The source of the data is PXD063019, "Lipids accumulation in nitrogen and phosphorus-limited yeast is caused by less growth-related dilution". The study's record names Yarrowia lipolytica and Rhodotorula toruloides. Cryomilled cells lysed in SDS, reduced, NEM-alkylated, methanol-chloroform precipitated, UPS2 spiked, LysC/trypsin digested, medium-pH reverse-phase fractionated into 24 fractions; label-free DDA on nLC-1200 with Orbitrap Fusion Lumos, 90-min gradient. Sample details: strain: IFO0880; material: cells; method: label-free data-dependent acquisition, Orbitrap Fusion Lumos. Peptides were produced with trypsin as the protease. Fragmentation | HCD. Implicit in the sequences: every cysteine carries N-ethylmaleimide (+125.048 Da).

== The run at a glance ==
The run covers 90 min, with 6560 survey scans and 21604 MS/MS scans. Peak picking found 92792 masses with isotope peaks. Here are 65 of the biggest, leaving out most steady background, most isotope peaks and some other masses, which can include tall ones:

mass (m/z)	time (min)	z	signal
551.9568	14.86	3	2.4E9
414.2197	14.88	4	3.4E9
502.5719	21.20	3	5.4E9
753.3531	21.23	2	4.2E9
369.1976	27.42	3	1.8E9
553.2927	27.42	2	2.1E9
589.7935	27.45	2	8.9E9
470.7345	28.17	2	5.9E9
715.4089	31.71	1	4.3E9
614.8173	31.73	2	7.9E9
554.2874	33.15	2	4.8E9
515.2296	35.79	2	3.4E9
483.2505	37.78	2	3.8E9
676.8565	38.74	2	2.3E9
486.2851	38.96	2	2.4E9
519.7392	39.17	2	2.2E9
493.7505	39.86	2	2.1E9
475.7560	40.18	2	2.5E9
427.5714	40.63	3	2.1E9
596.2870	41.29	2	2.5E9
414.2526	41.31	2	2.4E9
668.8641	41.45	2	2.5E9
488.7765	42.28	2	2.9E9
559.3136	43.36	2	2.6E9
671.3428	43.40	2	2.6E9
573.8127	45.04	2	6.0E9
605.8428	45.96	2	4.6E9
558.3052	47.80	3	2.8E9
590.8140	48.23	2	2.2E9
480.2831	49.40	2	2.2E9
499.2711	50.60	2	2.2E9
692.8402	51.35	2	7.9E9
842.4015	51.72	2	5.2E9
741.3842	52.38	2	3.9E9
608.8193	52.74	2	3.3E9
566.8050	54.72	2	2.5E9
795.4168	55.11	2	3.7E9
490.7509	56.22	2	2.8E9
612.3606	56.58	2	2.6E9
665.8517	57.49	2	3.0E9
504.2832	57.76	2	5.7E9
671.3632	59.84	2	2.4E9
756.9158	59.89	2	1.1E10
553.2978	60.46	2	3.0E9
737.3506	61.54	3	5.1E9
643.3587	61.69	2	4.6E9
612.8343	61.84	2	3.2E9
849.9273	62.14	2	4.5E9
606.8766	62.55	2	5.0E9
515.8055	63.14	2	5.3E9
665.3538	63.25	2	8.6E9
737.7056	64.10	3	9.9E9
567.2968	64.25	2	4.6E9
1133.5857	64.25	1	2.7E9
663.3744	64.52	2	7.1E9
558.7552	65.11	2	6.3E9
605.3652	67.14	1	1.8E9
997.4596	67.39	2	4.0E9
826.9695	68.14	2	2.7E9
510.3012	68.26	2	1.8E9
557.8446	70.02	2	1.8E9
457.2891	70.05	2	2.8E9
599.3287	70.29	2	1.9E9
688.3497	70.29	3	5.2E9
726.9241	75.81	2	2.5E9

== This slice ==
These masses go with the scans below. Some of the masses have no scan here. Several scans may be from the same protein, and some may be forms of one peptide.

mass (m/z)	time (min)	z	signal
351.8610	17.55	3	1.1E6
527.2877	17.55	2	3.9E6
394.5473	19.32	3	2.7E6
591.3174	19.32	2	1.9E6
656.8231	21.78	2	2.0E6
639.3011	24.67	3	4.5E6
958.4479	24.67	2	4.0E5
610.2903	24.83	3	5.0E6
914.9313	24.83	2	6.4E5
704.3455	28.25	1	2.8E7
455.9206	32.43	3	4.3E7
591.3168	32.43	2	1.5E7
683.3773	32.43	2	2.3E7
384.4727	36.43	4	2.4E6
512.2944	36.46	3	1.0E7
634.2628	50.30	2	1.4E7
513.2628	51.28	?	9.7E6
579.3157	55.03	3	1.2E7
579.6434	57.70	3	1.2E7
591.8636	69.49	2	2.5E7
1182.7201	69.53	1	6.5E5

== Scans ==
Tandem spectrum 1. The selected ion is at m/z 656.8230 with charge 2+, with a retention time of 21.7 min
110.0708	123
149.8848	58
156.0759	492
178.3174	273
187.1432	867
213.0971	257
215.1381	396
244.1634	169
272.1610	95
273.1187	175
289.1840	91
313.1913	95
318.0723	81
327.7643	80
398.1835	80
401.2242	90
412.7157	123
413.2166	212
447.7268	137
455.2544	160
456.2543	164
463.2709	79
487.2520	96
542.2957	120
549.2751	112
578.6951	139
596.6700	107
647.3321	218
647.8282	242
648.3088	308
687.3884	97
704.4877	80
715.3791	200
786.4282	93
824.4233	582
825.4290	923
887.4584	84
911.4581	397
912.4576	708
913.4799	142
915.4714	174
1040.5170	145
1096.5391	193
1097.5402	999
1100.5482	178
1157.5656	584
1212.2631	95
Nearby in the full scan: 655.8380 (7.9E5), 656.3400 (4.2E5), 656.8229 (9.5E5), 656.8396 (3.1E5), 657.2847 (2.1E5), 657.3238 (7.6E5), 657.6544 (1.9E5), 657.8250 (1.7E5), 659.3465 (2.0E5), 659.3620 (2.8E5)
Interpreted peaks:
110.0708 H immonium
156.0759 y(1)
213.0971 y(2)
398.1835 y(4)
647.8282 precursor-H2O++
648.3088 precursor-NH3++
687.3884 a(6)
715.3791 b(6)
786.4282 b(7)
915.4714 b(8)
1100.5482 b(10)
1157.5656 b(11)
Sequences that fit:
1) RQPYAVAENAGH (fair, 75%)
2) anything else (speculative, 25%)
Protein: RHTO0S09e01420g1_1 (RHTO0S_09e01420g, A0A061B336), if the peptide is right

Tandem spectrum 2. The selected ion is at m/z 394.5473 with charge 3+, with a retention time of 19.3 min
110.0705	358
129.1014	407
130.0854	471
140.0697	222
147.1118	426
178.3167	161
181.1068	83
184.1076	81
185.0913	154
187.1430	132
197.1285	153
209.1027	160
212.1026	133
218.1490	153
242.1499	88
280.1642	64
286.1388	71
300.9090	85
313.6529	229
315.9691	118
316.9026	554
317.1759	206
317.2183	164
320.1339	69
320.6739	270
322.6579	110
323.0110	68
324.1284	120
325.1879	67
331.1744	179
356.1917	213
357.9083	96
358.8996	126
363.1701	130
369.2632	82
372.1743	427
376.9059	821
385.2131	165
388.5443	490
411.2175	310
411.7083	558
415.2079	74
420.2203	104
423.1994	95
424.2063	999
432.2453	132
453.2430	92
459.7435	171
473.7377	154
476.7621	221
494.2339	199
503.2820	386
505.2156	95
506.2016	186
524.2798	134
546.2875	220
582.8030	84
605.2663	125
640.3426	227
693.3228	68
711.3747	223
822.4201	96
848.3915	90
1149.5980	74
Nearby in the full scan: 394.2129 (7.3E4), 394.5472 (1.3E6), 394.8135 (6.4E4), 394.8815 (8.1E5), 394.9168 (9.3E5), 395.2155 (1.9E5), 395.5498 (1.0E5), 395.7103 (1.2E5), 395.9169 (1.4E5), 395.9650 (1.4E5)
Interpreted peaks:
110.0705 H immonium
129.1014 y(1)-H2O
130.0854 y(1)-NH3
147.1118 y(1)
181.1068 internal AH-CO
209.1027 internal AH
212.1026 b(2)-H2O
218.1490 y(2)
242.1499 internal LQ
286.1388 internal ADV
317.2183 y(3)
320.6739 y(6)++
324.1284 internal HAD
325.1879 b(3)-H2O
331.1744 b(6)-H2O++
356.1917 y(7)++
388.5443 precursor-H2O+++
411.2175 y(8)-H2O++
411.7083 y(8)-NH3++
420.2203 y(8)++
423.1994 internal HADV
424.2063 b(8)-H2O++
432.2453 y(4)
453.2430 b(4)-H2O
473.7377 b(9)-H2O++
476.7621 y(9)++
503.2820 y(5)
524.2798 b(5)-H2O
640.3426 y(6)
711.3747 y(7)
848.3915 b(8)-NH3
Sequences that fit:
1) QTLQAHADVAK (firm, 99%)
Protein: RHTO0S09e01420g1_1 (RHTO0S_09e01420g, A0A061B336)

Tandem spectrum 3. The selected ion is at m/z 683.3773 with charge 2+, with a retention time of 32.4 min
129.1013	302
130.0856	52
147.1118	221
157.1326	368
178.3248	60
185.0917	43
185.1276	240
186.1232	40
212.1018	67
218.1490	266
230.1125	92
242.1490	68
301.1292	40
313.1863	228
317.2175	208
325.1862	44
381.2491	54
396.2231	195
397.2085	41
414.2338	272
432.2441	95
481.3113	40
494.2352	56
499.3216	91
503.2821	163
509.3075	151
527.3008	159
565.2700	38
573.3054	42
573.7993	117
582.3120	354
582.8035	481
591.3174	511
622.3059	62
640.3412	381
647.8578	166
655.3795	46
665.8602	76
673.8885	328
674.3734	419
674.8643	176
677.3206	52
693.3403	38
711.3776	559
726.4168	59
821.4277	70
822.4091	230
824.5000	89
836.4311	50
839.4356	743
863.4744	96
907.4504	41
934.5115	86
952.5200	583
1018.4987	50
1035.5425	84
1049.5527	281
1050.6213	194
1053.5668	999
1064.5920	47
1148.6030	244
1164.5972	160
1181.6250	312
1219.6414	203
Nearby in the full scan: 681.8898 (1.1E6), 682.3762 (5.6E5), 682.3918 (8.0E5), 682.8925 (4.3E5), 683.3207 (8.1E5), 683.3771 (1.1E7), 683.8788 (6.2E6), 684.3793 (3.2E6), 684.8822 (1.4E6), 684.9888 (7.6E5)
Compared with scan 2, the neutral mass is about 184.12 Da heavier. Recurring here: scan 2's y(1), y(2), y(3), y(4), y(5), y(6) and y(7).
Interpreted peaks:
129.1013 y(1)-H2O
130.0856 y(1)-NH3
147.1118 y(1)
157.1326 a(2)
185.1276 b(2)
212.1018 internal QT-H2O
218.1490 y(2)
230.1125 internal QT
242.1490 internal LQ
313.1863 b(3)
317.2175 y(3)
396.2231 b(4)-H2O
397.2085 b(4)-NH3
414.2338 b(4)
432.2441 y(4)
503.2821 y(5)
509.3075 b(5)-H2O
582.3120 y(11)-H2O++
582.8035 y(11)-NH3++
591.3174 y(11)++
640.3412 y(6)
647.8578 y(12)++
655.3795 b(6)
674.3734 precursor-H2O++
674.8643 precursor-NH3++
711.3776 y(7)
726.4168 b(7)
821.4277 y(8)-H2O
822.4091 y(8)-NH3
839.4356 y(8)
863.4744 b(8)
934.5115 b(9)
952.5200 y(9)
1053.5668 y(10)
1148.6030 b(11)
1164.5972 y(11)-NH3
1181.6250 y(11)
1219.6414 b(12)
Sequences that fit:
1) ALQTLQAHADVAK (firm, 99%)
Protein: RHTO0S09e01420g1_1 (RHTO0S_09e01420g, A0A061B336)

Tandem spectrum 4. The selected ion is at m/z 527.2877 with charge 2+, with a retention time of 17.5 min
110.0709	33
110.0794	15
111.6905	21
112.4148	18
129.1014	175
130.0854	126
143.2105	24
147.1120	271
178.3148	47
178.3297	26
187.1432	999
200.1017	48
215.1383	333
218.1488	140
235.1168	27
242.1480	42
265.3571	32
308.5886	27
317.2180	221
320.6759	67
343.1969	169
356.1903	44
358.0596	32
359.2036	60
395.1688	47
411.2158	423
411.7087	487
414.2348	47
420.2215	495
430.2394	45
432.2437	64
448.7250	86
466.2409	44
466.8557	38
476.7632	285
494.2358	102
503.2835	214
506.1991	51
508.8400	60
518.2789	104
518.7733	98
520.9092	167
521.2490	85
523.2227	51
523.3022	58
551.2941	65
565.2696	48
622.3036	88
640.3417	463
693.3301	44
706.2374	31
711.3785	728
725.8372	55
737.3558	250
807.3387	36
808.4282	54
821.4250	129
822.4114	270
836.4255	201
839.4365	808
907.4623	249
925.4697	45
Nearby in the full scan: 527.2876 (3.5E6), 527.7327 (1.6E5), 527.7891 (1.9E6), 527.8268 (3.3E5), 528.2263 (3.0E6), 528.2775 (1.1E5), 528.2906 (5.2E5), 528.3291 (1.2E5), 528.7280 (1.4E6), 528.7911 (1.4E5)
Relative to scan 2, this peptide measures about 128.06 Da lighter. Recurring here: scan 2's y(4), y(5), y(6), y(6)++, y(7), y(7)++, y(8)++ and y(9)++.
Interpreted peaks:
110.0709 H immonium
129.1014 y(1)-H2O
130.0854 y(1)-NH3
147.1120 y(1)
187.1432 a(2)
200.1017 internal QA
215.1383 b(2)
218.1488 y(2)
242.1480 internal LQ
317.2180 y(3)
320.6759 y(6)++
343.1969 b(3)
356.1903 y(7)++
395.1688 internal AHAD
411.2158 y(8)-H2O++
411.7087 y(8)-NH3++
414.2348 b(4)
420.2215 y(8)++
432.2437 y(4)
476.7632 y(9)++
503.2835 y(5)
518.2789 precursor-H2O++
518.7733 precursor-NH3++
523.3022 a(5)
551.2941 b(5)
640.3417 y(6)
711.3785 y(7)
737.3558 b(7)
808.4282 a(8)
821.4250 y(8)-H2O
822.4114 y(8)-NH3
836.4255 b(8)
839.4365 y(8)
907.4623 b(9)
Sequences that fit:
1) TLQAHADVAK (firm, 99%)
Protein: RHTO0S09e01420g1_1 (RHTO0S_09e01420g, A0A061B336)

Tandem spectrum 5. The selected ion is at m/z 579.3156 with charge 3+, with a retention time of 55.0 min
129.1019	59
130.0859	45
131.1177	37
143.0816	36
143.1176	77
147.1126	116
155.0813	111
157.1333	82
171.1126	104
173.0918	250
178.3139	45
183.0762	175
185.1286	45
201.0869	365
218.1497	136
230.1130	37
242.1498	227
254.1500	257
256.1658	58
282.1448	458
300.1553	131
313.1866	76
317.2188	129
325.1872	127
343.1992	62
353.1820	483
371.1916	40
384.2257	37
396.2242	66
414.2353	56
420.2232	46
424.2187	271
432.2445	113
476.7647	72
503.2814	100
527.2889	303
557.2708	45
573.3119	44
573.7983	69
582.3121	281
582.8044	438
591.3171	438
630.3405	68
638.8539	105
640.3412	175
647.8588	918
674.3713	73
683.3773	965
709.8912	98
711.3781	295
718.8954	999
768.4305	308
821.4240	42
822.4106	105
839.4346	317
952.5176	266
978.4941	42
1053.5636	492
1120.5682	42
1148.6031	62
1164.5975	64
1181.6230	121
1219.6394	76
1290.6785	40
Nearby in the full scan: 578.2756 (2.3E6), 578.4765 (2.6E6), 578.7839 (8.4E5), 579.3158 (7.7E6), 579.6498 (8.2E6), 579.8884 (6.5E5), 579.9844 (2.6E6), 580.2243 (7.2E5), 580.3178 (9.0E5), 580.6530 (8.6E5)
Relative to scan 3, the neutral mass is about 370.18 Da heavier. Recurring here: that scan's y(6), y(7), y(8), y(9), y(10), y(11), y(11)++ and y(12)++. Moved by the same mass: scan 3's b(3) to 683.3773 (b(7) here).
Interpreted peaks:
129.1019 y(1)-H2O
130.0859 y(1)-NH3
143.0816 internal AA
143.1176 internal AV-CO
147.1126 y(1)
157.1333 internal AL-CO
171.1126 internal AV
173.0918 a(2)
183.0762 b(2)-H2O
185.1286 internal AL
201.0869 b(2)
218.1497 y(2)
230.1130 internal QT
242.1498 internal LQ
256.1658 internal AAL
282.1448 b(3)-H2O
300.1553 b(3)
313.1866 internal ALQ
317.2188 y(3)
343.1992 a(4)
353.1820 b(4)-H2O
371.1916 b(4)
384.2257 internal AALQ
414.2353 y(4)-H2O
420.2232 y(8)++
424.2187 b(5)-H2O
432.2445 y(4)
476.7647 y(9)++
503.2814 y(5)
527.2889 y(10)++
573.3119 precursor-H2O+++
582.3121 y(11)-H2O++
582.8044 y(11)-NH3++
591.3171 y(11)++
638.8539 y(12)-H2O++
640.3412 y(6)
647.8588 y(12)++
674.3713 y(13)-H2O++
683.3773 b(7)
709.8912 y(14)-H2O++
711.3781 y(7)
718.8954 y(14)++
768.4305 y(15)++
821.4240 y(8)-H2O
822.4106 y(8)-NH3
839.4346 y(8)
952.5176 y(9)
1053.5636 y(10)
1164.5975 y(11)-NH3
1181.6230 y(11)
Sequences that fit:
1) EAVAALQTLQAHADVAK (firm, 99%)
Protein: RHTO0S09e01420g1_1 (RHTO0S_09e01420g, A0A061B336)

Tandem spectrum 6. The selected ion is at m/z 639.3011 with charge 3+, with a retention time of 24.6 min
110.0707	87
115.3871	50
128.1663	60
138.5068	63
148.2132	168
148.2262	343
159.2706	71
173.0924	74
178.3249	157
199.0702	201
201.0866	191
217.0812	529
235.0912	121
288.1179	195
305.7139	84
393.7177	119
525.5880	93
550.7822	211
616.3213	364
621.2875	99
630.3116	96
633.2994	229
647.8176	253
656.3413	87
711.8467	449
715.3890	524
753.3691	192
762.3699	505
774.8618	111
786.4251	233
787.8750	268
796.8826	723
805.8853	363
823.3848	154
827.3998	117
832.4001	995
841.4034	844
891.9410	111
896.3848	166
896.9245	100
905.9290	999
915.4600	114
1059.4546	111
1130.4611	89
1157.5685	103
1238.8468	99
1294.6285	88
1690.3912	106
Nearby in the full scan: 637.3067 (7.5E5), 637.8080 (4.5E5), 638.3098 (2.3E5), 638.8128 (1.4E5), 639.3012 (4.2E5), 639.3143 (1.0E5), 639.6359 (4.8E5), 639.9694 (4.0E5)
Interpreted peaks:
110.0707 H immonium
173.0924 internal AE-CO
201.0866 internal AE
217.0812 y(2)-H2O
235.0912 y(2)
288.1179 y(3)-H2O
393.7177 b(7)++
550.7822 b(10)++
616.3213 b(5)
633.2994 precursor-H2O+++
647.8176 b(12)++
711.8467 b(13)++
715.3890 b(6)
753.3691 b(14)-H2O++
762.3699 b(14)++
786.4251 b(7)
796.8826 b(15)-H2O++
805.8853 b(15)++
832.4001 b(16)-H2O++
841.4034 b(16)++
896.9245 b(17)-H2O++
905.9290 b(17)++
915.4600 b(8)
1130.4611 y(11)
1157.5685 b(11)
1294.6285 b(12)
Sequences that fit:
1) RQPYAVAENAGHQTSAES (firm, 99%)
Protein: RHTO0S09e01420g1_1 (RHTO0S_09e01420g, A0A061B336)

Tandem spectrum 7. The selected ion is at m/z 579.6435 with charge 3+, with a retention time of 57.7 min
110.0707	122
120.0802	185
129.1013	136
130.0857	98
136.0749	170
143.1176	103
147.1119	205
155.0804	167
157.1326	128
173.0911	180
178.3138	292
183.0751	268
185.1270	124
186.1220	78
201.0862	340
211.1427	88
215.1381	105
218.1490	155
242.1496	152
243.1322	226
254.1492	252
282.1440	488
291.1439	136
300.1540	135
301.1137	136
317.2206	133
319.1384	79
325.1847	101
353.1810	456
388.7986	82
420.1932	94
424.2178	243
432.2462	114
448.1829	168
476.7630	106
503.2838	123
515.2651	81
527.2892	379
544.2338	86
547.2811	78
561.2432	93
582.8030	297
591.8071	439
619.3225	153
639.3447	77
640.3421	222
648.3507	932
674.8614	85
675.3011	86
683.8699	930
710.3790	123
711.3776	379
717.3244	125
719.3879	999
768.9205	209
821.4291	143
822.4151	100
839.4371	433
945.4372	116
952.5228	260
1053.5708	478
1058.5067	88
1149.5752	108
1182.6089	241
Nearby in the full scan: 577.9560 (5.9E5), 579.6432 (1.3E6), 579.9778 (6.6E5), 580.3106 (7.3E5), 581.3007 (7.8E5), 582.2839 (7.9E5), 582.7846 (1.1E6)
Against scan 5, the neutral mass is about 0.98 Da heavier. Recurring here: that scan's y(5), y(6), y(7), y(8), y(9), y(9)++, y(10) and y(10)++. Moved by the same mass, divided by the ion's charge: scan 5's y(11) to 1182.6089, y(11)++ to 591.8071, y(12)++ to 648.3507, y(14)++ to 719.3879, y(15)++ to 768.9205.
Interpreted peaks:
110.0707 H immonium
129.1013 y(1)-H2O
130.0857 y(1)-NH3
147.1119 y(1)
157.1326 internal AL-CO
173.0911 a(2)
183.0751 b(2)-H2O
185.1270 internal AL
201.0862 b(2)
215.1381 internal TL
218.1490 y(2)
242.1496 internal LQ
243.1322 internal LQ[Deamidated]
282.1440 b(3)-H2O
300.1540 b(3)
317.2206 y(3)
353.1810 b(4)-H2O
424.2178 b(5)-H2O
432.2462 y(4)
476.7630 y(9)++
503.2838 y(5)
527.2892 y(10)++
582.8030 y(11)-H2O++
591.8071 y(11)++
639.3447 y(12)-H2O++
640.3421 y(6)
648.3507 y(12)++
674.8614 y(13)-H2O++
683.8699 y(13)++
710.3790 y(14)-H2O++
711.3776 y(7)
719.3879 y(14)++
768.9205 y(15)++
821.4291 y(8)-H2O
822.4151 y(8)-NH3
839.4371 y(8)
952.5228 y(9)
1053.5708 y(10)
1182.6089 y(11)
Sequences that fit:
1) EAVAALQ[Deamidated]TLQAHADVAK (firm, 99%)
Protein: RHTO0S09e01420g1_1 (RHTO0S_09e01420g, A0A061B336)

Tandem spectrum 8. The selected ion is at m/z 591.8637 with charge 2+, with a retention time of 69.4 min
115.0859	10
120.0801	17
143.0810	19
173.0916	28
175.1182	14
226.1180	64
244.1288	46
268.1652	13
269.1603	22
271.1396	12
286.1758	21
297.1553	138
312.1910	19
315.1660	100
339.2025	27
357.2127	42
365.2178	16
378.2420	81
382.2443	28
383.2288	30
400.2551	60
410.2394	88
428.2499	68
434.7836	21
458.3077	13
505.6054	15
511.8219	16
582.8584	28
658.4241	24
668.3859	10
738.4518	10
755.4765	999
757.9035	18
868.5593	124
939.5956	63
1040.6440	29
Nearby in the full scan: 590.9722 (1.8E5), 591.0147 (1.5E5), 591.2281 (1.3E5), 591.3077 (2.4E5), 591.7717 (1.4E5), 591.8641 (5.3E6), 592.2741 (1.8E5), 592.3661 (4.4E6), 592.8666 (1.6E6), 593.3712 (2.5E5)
Interpreted peaks:
115.0859 a(2)
143.0810 b(2)
173.0916 internal AT
175.1182 y(1)
226.1180 b(3)-H2O
244.1288 b(3)
268.1652 internal TAL-H2O
286.1758 internal TAL
297.1553 b(4)-H2O
315.1660 b(4)
357.2127 internal ATAL
378.2420 y(7)++
383.2288 internal TALP
400.2551 a(5)
410.2394 b(5)-H2O
428.2499 b(5)
434.7836 y(8)++
458.3077 y(4)
511.8219 y(10)-H2O++
582.8584 precursor-H2O++
658.4241 y(6)
738.4518 y(7)-NH3
755.4765 y(7)
868.5593 y(8)
939.5956 y(9)
1040.6440 y(10)
Sequences that fit:
1) AATALPSLVLAR (firm, 99%)
Protein: RHTO0S09e01420g1_1 (RHTO0S_09e01420g, A0A061B336)

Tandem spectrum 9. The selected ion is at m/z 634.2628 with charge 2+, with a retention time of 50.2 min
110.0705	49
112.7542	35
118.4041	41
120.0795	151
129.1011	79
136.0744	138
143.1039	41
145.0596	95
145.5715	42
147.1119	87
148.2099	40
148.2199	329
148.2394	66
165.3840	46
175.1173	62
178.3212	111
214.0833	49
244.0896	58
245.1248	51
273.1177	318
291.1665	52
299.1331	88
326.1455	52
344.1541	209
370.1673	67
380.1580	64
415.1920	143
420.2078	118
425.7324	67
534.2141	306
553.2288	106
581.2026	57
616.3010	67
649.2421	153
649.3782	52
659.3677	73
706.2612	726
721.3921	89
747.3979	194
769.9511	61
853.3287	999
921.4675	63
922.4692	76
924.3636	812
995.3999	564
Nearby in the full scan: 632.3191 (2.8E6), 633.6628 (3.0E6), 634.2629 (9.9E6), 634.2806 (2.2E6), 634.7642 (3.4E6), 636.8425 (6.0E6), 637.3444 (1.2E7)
Interpreted peaks:
120.0795 F immonium
145.0596 b(2)
175.1173 y(1)
245.1248 a(3)
273.1177 b(3)
326.1455 b(4)-H2O
344.1541 b(4)
415.1920 b(5)
534.2141 y(3)
649.2421 y(4)
706.2612 y(5)
853.3287 y(6)
924.3636 y(7)
995.3999 y(8)
Sequences that fit:
1) SGQAAFGN[Deamidated]MCR (firm, 99%)
Protein: RHTO0S09e01420g1_1 (RHTO0S_09e01420g, A0A061B336)

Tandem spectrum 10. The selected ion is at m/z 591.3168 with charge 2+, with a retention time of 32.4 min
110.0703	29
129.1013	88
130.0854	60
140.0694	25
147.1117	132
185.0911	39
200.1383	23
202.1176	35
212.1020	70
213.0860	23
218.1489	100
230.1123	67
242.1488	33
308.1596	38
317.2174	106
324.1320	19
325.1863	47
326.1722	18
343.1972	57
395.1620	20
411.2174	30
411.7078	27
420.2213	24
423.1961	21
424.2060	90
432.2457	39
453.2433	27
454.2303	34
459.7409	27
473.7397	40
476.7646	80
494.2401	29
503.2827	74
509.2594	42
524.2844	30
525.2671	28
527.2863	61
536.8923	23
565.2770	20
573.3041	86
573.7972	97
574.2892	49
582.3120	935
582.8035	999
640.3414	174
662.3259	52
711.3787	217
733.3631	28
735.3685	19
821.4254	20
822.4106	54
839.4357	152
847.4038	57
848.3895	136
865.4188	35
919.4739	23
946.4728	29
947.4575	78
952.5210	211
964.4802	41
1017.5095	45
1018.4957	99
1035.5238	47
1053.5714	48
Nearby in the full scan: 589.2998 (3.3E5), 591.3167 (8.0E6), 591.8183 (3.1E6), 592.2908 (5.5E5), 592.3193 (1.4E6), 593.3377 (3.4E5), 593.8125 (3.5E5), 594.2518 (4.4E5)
The same neutral mass as scan 2, at another charge, but 13 min later. The peaks in common include scan 2's y(2), y(3), y(4), y(5), y(6), y(7), y(8)++ and y(9)++.
Interpreted peaks:
110.0703 H immonium
129.1013 y(1)-H2O
130.0854 y(1)-NH3
147.1117 y(1)
200.1383 y(2)-H2O
202.1176 a(2)
212.1020 b(2)-H2O
213.0860 b(2)-NH3
218.1489 y(2)
230.1123 b(2)
242.1488 internal LQ
317.2174 y(3)
324.1320 internal HAD
325.1863 b(3)-H2O
326.1722 b(3)-NH3
343.1972 b(3)
411.2174 y(8)-H2O++
411.7078 y(8)-NH3++
420.2213 y(8)++
423.1961 internal HADV
424.2060 b(8)-H2O++
432.2457 y(4)
453.2433 b(4)-H2O
454.2303 b(4)-NH3
473.7397 b(9)-H2O++
476.7646 y(9)++
503.2827 y(5)
509.2594 b(10)-H2O++
524.2844 b(5)-H2O
525.2671 b(5)-NH3
527.2863 y(10)++
582.3120 precursor-H2O++
582.8035 precursor-NH3++
640.3414 y(6)
662.3259 b(6)-NH3
711.3787 y(7)
733.3631 b(7)-NH3
821.4254 y(8)-H2O
822.4106 y(8)-NH3
839.4357 y(8)
847.4038 b(8)-H2O
848.3895 b(8)-NH3
865.4188 b(8)
946.4728 b(9)-H2O
947.4575 b(9)-NH3
952.5210 y(9)
964.4802 b(9)
1017.5095 b(10)-H2O
1018.4957 b(10)-NH3
1035.5238 b(10)
1053.5714 y(10)
Sequences that fit:
1) QTLQAHADVAK (firm, 99%)
Protein: RHTO0S09e01420g1_1 (RHTO0S_09e01420g, A0A061B336)

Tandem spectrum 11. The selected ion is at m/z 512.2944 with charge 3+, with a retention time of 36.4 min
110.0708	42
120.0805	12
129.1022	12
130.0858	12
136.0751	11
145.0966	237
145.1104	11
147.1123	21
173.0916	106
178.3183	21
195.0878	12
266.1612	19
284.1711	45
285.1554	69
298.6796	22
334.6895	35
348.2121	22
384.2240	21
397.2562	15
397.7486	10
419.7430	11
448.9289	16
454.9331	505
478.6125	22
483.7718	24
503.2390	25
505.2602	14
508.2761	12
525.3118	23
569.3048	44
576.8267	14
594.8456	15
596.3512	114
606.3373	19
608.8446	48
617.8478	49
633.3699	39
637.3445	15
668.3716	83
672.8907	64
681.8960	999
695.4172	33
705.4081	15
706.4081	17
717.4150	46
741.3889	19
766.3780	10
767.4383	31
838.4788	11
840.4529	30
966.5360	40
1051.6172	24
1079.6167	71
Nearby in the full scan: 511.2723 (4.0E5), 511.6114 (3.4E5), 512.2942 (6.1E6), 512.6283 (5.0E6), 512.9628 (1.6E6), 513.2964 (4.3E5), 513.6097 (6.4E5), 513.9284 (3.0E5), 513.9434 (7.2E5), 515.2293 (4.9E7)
Interpreted peaks:
110.0708 H immonium
129.1022 y(1)-H2O
130.0858 y(1)-NH3
145.0966 a(2)
147.1123 y(1)
173.0916 b(2)
266.1612 y(2)-H2O
284.1711 y(2)
298.6796 y(5)++
348.2121 y(6)++
397.2562 y(3)
397.7486 y(7)++
454.9331 y(12)+++
478.6125 y(13)+++
525.3118 y(4)
569.3048 internal PIRSD
576.8267 y(10)++
596.3512 y(5)
617.8478 b(12)-NH3++
633.3699 y(11)++
668.3716 internal PIRSDV
672.8907 y(12)-H2O++
681.8960 y(12)++
695.4172 y(6)
717.4150 y(13)++
741.3889 b(7)
840.4529 b(8)
Sequences that fit:
1) TAPIRSDVVAQIHK (firm, 99%)
Protein: RHTO0S09e01420g1_1 (RHTO0S_09e01420g, A0A061B336)

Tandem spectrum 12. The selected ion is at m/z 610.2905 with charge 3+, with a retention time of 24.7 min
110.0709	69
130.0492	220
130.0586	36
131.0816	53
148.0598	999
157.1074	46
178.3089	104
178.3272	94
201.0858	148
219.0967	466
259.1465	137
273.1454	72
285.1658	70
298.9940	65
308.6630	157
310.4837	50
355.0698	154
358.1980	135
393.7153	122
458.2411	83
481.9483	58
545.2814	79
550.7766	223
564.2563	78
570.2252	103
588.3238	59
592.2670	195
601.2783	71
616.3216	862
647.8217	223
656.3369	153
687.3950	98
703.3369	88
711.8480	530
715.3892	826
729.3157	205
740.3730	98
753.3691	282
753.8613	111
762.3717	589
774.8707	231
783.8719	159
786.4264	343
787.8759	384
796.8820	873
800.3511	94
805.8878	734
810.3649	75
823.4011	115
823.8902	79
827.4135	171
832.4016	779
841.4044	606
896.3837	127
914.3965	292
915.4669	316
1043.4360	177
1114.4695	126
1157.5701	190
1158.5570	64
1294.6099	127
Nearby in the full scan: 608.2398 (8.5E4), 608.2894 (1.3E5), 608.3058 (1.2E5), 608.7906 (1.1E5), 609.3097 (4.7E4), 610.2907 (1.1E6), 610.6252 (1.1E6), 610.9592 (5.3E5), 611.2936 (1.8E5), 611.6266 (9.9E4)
Relative to scan 6, the neutral mass is about 87.03 Da lighter. The peaks in common include scan 6's b(8), b(10)++, b(11), b(12)++, b(13)++, b(14)++, b(15)++ and b(16)++. Moved by the same mass: that scan's y(2) to 148.0598 (y(1) here), y(11) to 1043.4360 (y(10) here).
Interpreted peaks:
110.0709 H immonium
130.0492 y(1)-H2O
148.0598 y(1)
201.0858 y(2)-H2O
219.0967 y(2)
273.1454 b(4)++
285.1658 b(2)
308.6630 b(5)++
358.1980 b(6)++
393.7153 b(7)++
458.2411 b(8)++
545.2814 b(4)
550.7766 b(10)++
588.3238 a(5)
616.3216 b(5)
647.8217 b(12)++
687.3950 a(6)
703.3369 b(13)-NH3++
711.8480 b(13)++
715.3892 b(6)
729.3157 y(7)
753.3691 b(14)-H2O++
753.8613 b(14)-NH3++
762.3717 b(14)++
786.4264 b(7)
796.8820 b(15)-H2O++
800.3511 y(8)
805.8878 b(15)++
832.4016 b(16)-H2O++
841.4044 b(16)++
896.3837 y(9)-H2O
914.3965 y(9)
915.4669 b(8)
1043.4360 y(10)
1114.4695 y(11)
1157.5701 b(11)
Sequences that fit:
1) RQPYAVAENAGHQTSAE (firm, 99%)
Protein: RHTO0S09e01420g1_1 (RHTO0S_09e01420g, A0A061B336)

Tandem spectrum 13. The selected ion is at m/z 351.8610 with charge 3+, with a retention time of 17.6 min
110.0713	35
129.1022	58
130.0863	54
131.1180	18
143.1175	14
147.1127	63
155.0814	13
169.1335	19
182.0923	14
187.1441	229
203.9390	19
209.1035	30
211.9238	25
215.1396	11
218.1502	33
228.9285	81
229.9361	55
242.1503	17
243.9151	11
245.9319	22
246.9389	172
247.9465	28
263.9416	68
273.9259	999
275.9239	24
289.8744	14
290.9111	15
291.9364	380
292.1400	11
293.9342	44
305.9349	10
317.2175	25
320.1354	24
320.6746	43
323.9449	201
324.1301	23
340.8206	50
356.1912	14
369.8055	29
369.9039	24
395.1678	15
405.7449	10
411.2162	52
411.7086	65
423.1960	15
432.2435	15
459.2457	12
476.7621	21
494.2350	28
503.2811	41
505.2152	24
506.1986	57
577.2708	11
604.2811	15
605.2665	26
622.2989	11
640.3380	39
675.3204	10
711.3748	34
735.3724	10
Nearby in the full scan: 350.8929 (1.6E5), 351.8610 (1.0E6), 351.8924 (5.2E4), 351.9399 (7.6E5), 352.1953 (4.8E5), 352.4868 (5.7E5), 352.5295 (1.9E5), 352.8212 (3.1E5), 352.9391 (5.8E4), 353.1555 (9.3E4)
Same neutral mass as scan 4, in a different charge state and at about the same time. The peaks in common include that scan's y(3), y(4), y(5), y(6), y(6)++, y(7), y(7)++ and y(9)++.
Interpreted peaks:
110.0713 H immonium
129.1022 y(1)-H2O
130.0863 y(1)-NH3
147.1127 y(1)
187.1441 a(2)
215.1396 b(2)
218.1502 y(2)
317.2175 y(3)
320.6746 y(6)++
324.1301 internal HAD
356.1912 y(7)++
395.1678 internal AHAD
411.2162 y(8)-H2O++
411.7086 y(8)-NH3++
423.1960 internal HADV
432.2435 y(4)
476.7621 y(9)++
503.2811 y(5)
640.3380 y(6)
711.3748 y(7)
Sequences that fit:
1) TLQAHADVAK (firm, 99%)
Protein: RHTO0S09e01420g1_1 (RHTO0S_09e01420g, A0A061B336)

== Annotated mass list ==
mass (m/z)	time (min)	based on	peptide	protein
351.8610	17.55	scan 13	TLQAHADVAK	RHTO0S09e01420g1_1 (A0A061B336)
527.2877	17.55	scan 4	TLQAHADVAK	RHTO0S09e01420g1_1 (A0A061B336)
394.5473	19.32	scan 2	QTLQAHADVAK	RHTO0S09e01420g1_1 (A0A061B336)
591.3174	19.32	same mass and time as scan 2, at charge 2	QTLQAHADVAK	RHTO0S09e01420g1_1 (A0A061B336)
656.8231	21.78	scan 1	RQPYAVAENAGH (uncertain)	RHTO0S09e01420g1_1 (A0A061B336), if the peptide is right
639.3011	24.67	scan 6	RQPYAVAENAGHQTSAES	RHTO0S09e01420g1_1 (A0A061B336)
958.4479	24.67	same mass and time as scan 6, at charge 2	RQPYAVAENAGHQTSAES	RHTO0S09e01420g1_1 (A0A061B336)
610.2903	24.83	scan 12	RQPYAVAENAGHQTSAE	RHTO0S09e01420g1_1 (A0A061B336)
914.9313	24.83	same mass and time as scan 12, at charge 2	RQPYAVAENAGHQTSAE	RHTO0S09e01420g1_1 (A0A061B336)
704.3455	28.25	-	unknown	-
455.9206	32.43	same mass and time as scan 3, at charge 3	ALQTLQAHADVAK	RHTO0S09e01420g1_1 (A0A061B336)
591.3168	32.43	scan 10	QTLQAHADVAK	RHTO0S09e01420g1_1 (A0A061B336)
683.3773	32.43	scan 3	ALQTLQAHADVAK	RHTO0S09e01420g1_1 (A0A061B336)
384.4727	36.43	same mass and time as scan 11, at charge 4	TAPIRSDVVAQIHK	RHTO0S09e01420g1_1 (A0A061B336)
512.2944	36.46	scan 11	TAPIRSDVVAQIHK	RHTO0S09e01420g1_1 (A0A061B336)
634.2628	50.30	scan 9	SGQAAFGN[Deamidated]MCR	RHTO0S09e01420g1_1 (A0A061B336)
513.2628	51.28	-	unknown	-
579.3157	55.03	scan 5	EAVAALQTLQAHADVAK	RHTO0S09e01420g1_1 (A0A061B336)
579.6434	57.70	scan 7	EAVAALQ[Deamidated]TLQAHADVAK	RHTO0S09e01420g1_1 (A0A061B336)
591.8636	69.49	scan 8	AATALPSLVLAR	RHTO0S09e01420g1_1 (A0A061B336)
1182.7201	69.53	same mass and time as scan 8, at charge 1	AATALPSLVLAR	RHTO0S09e01420g1_1 (A0A061B336)

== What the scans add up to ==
- Scans 2, 3, 4, 5, 6, 7, 8, 9, 10, 11, 12 and 13: 9 peptides of RHTO0S09e01420g1_1 (RHTO0S_09e01420g, A0A061B336). These scans cover residues 27-40, 47-64, 85-95, 127-138 and 164-180 of its 373 residues. Scan 1 may belong here too.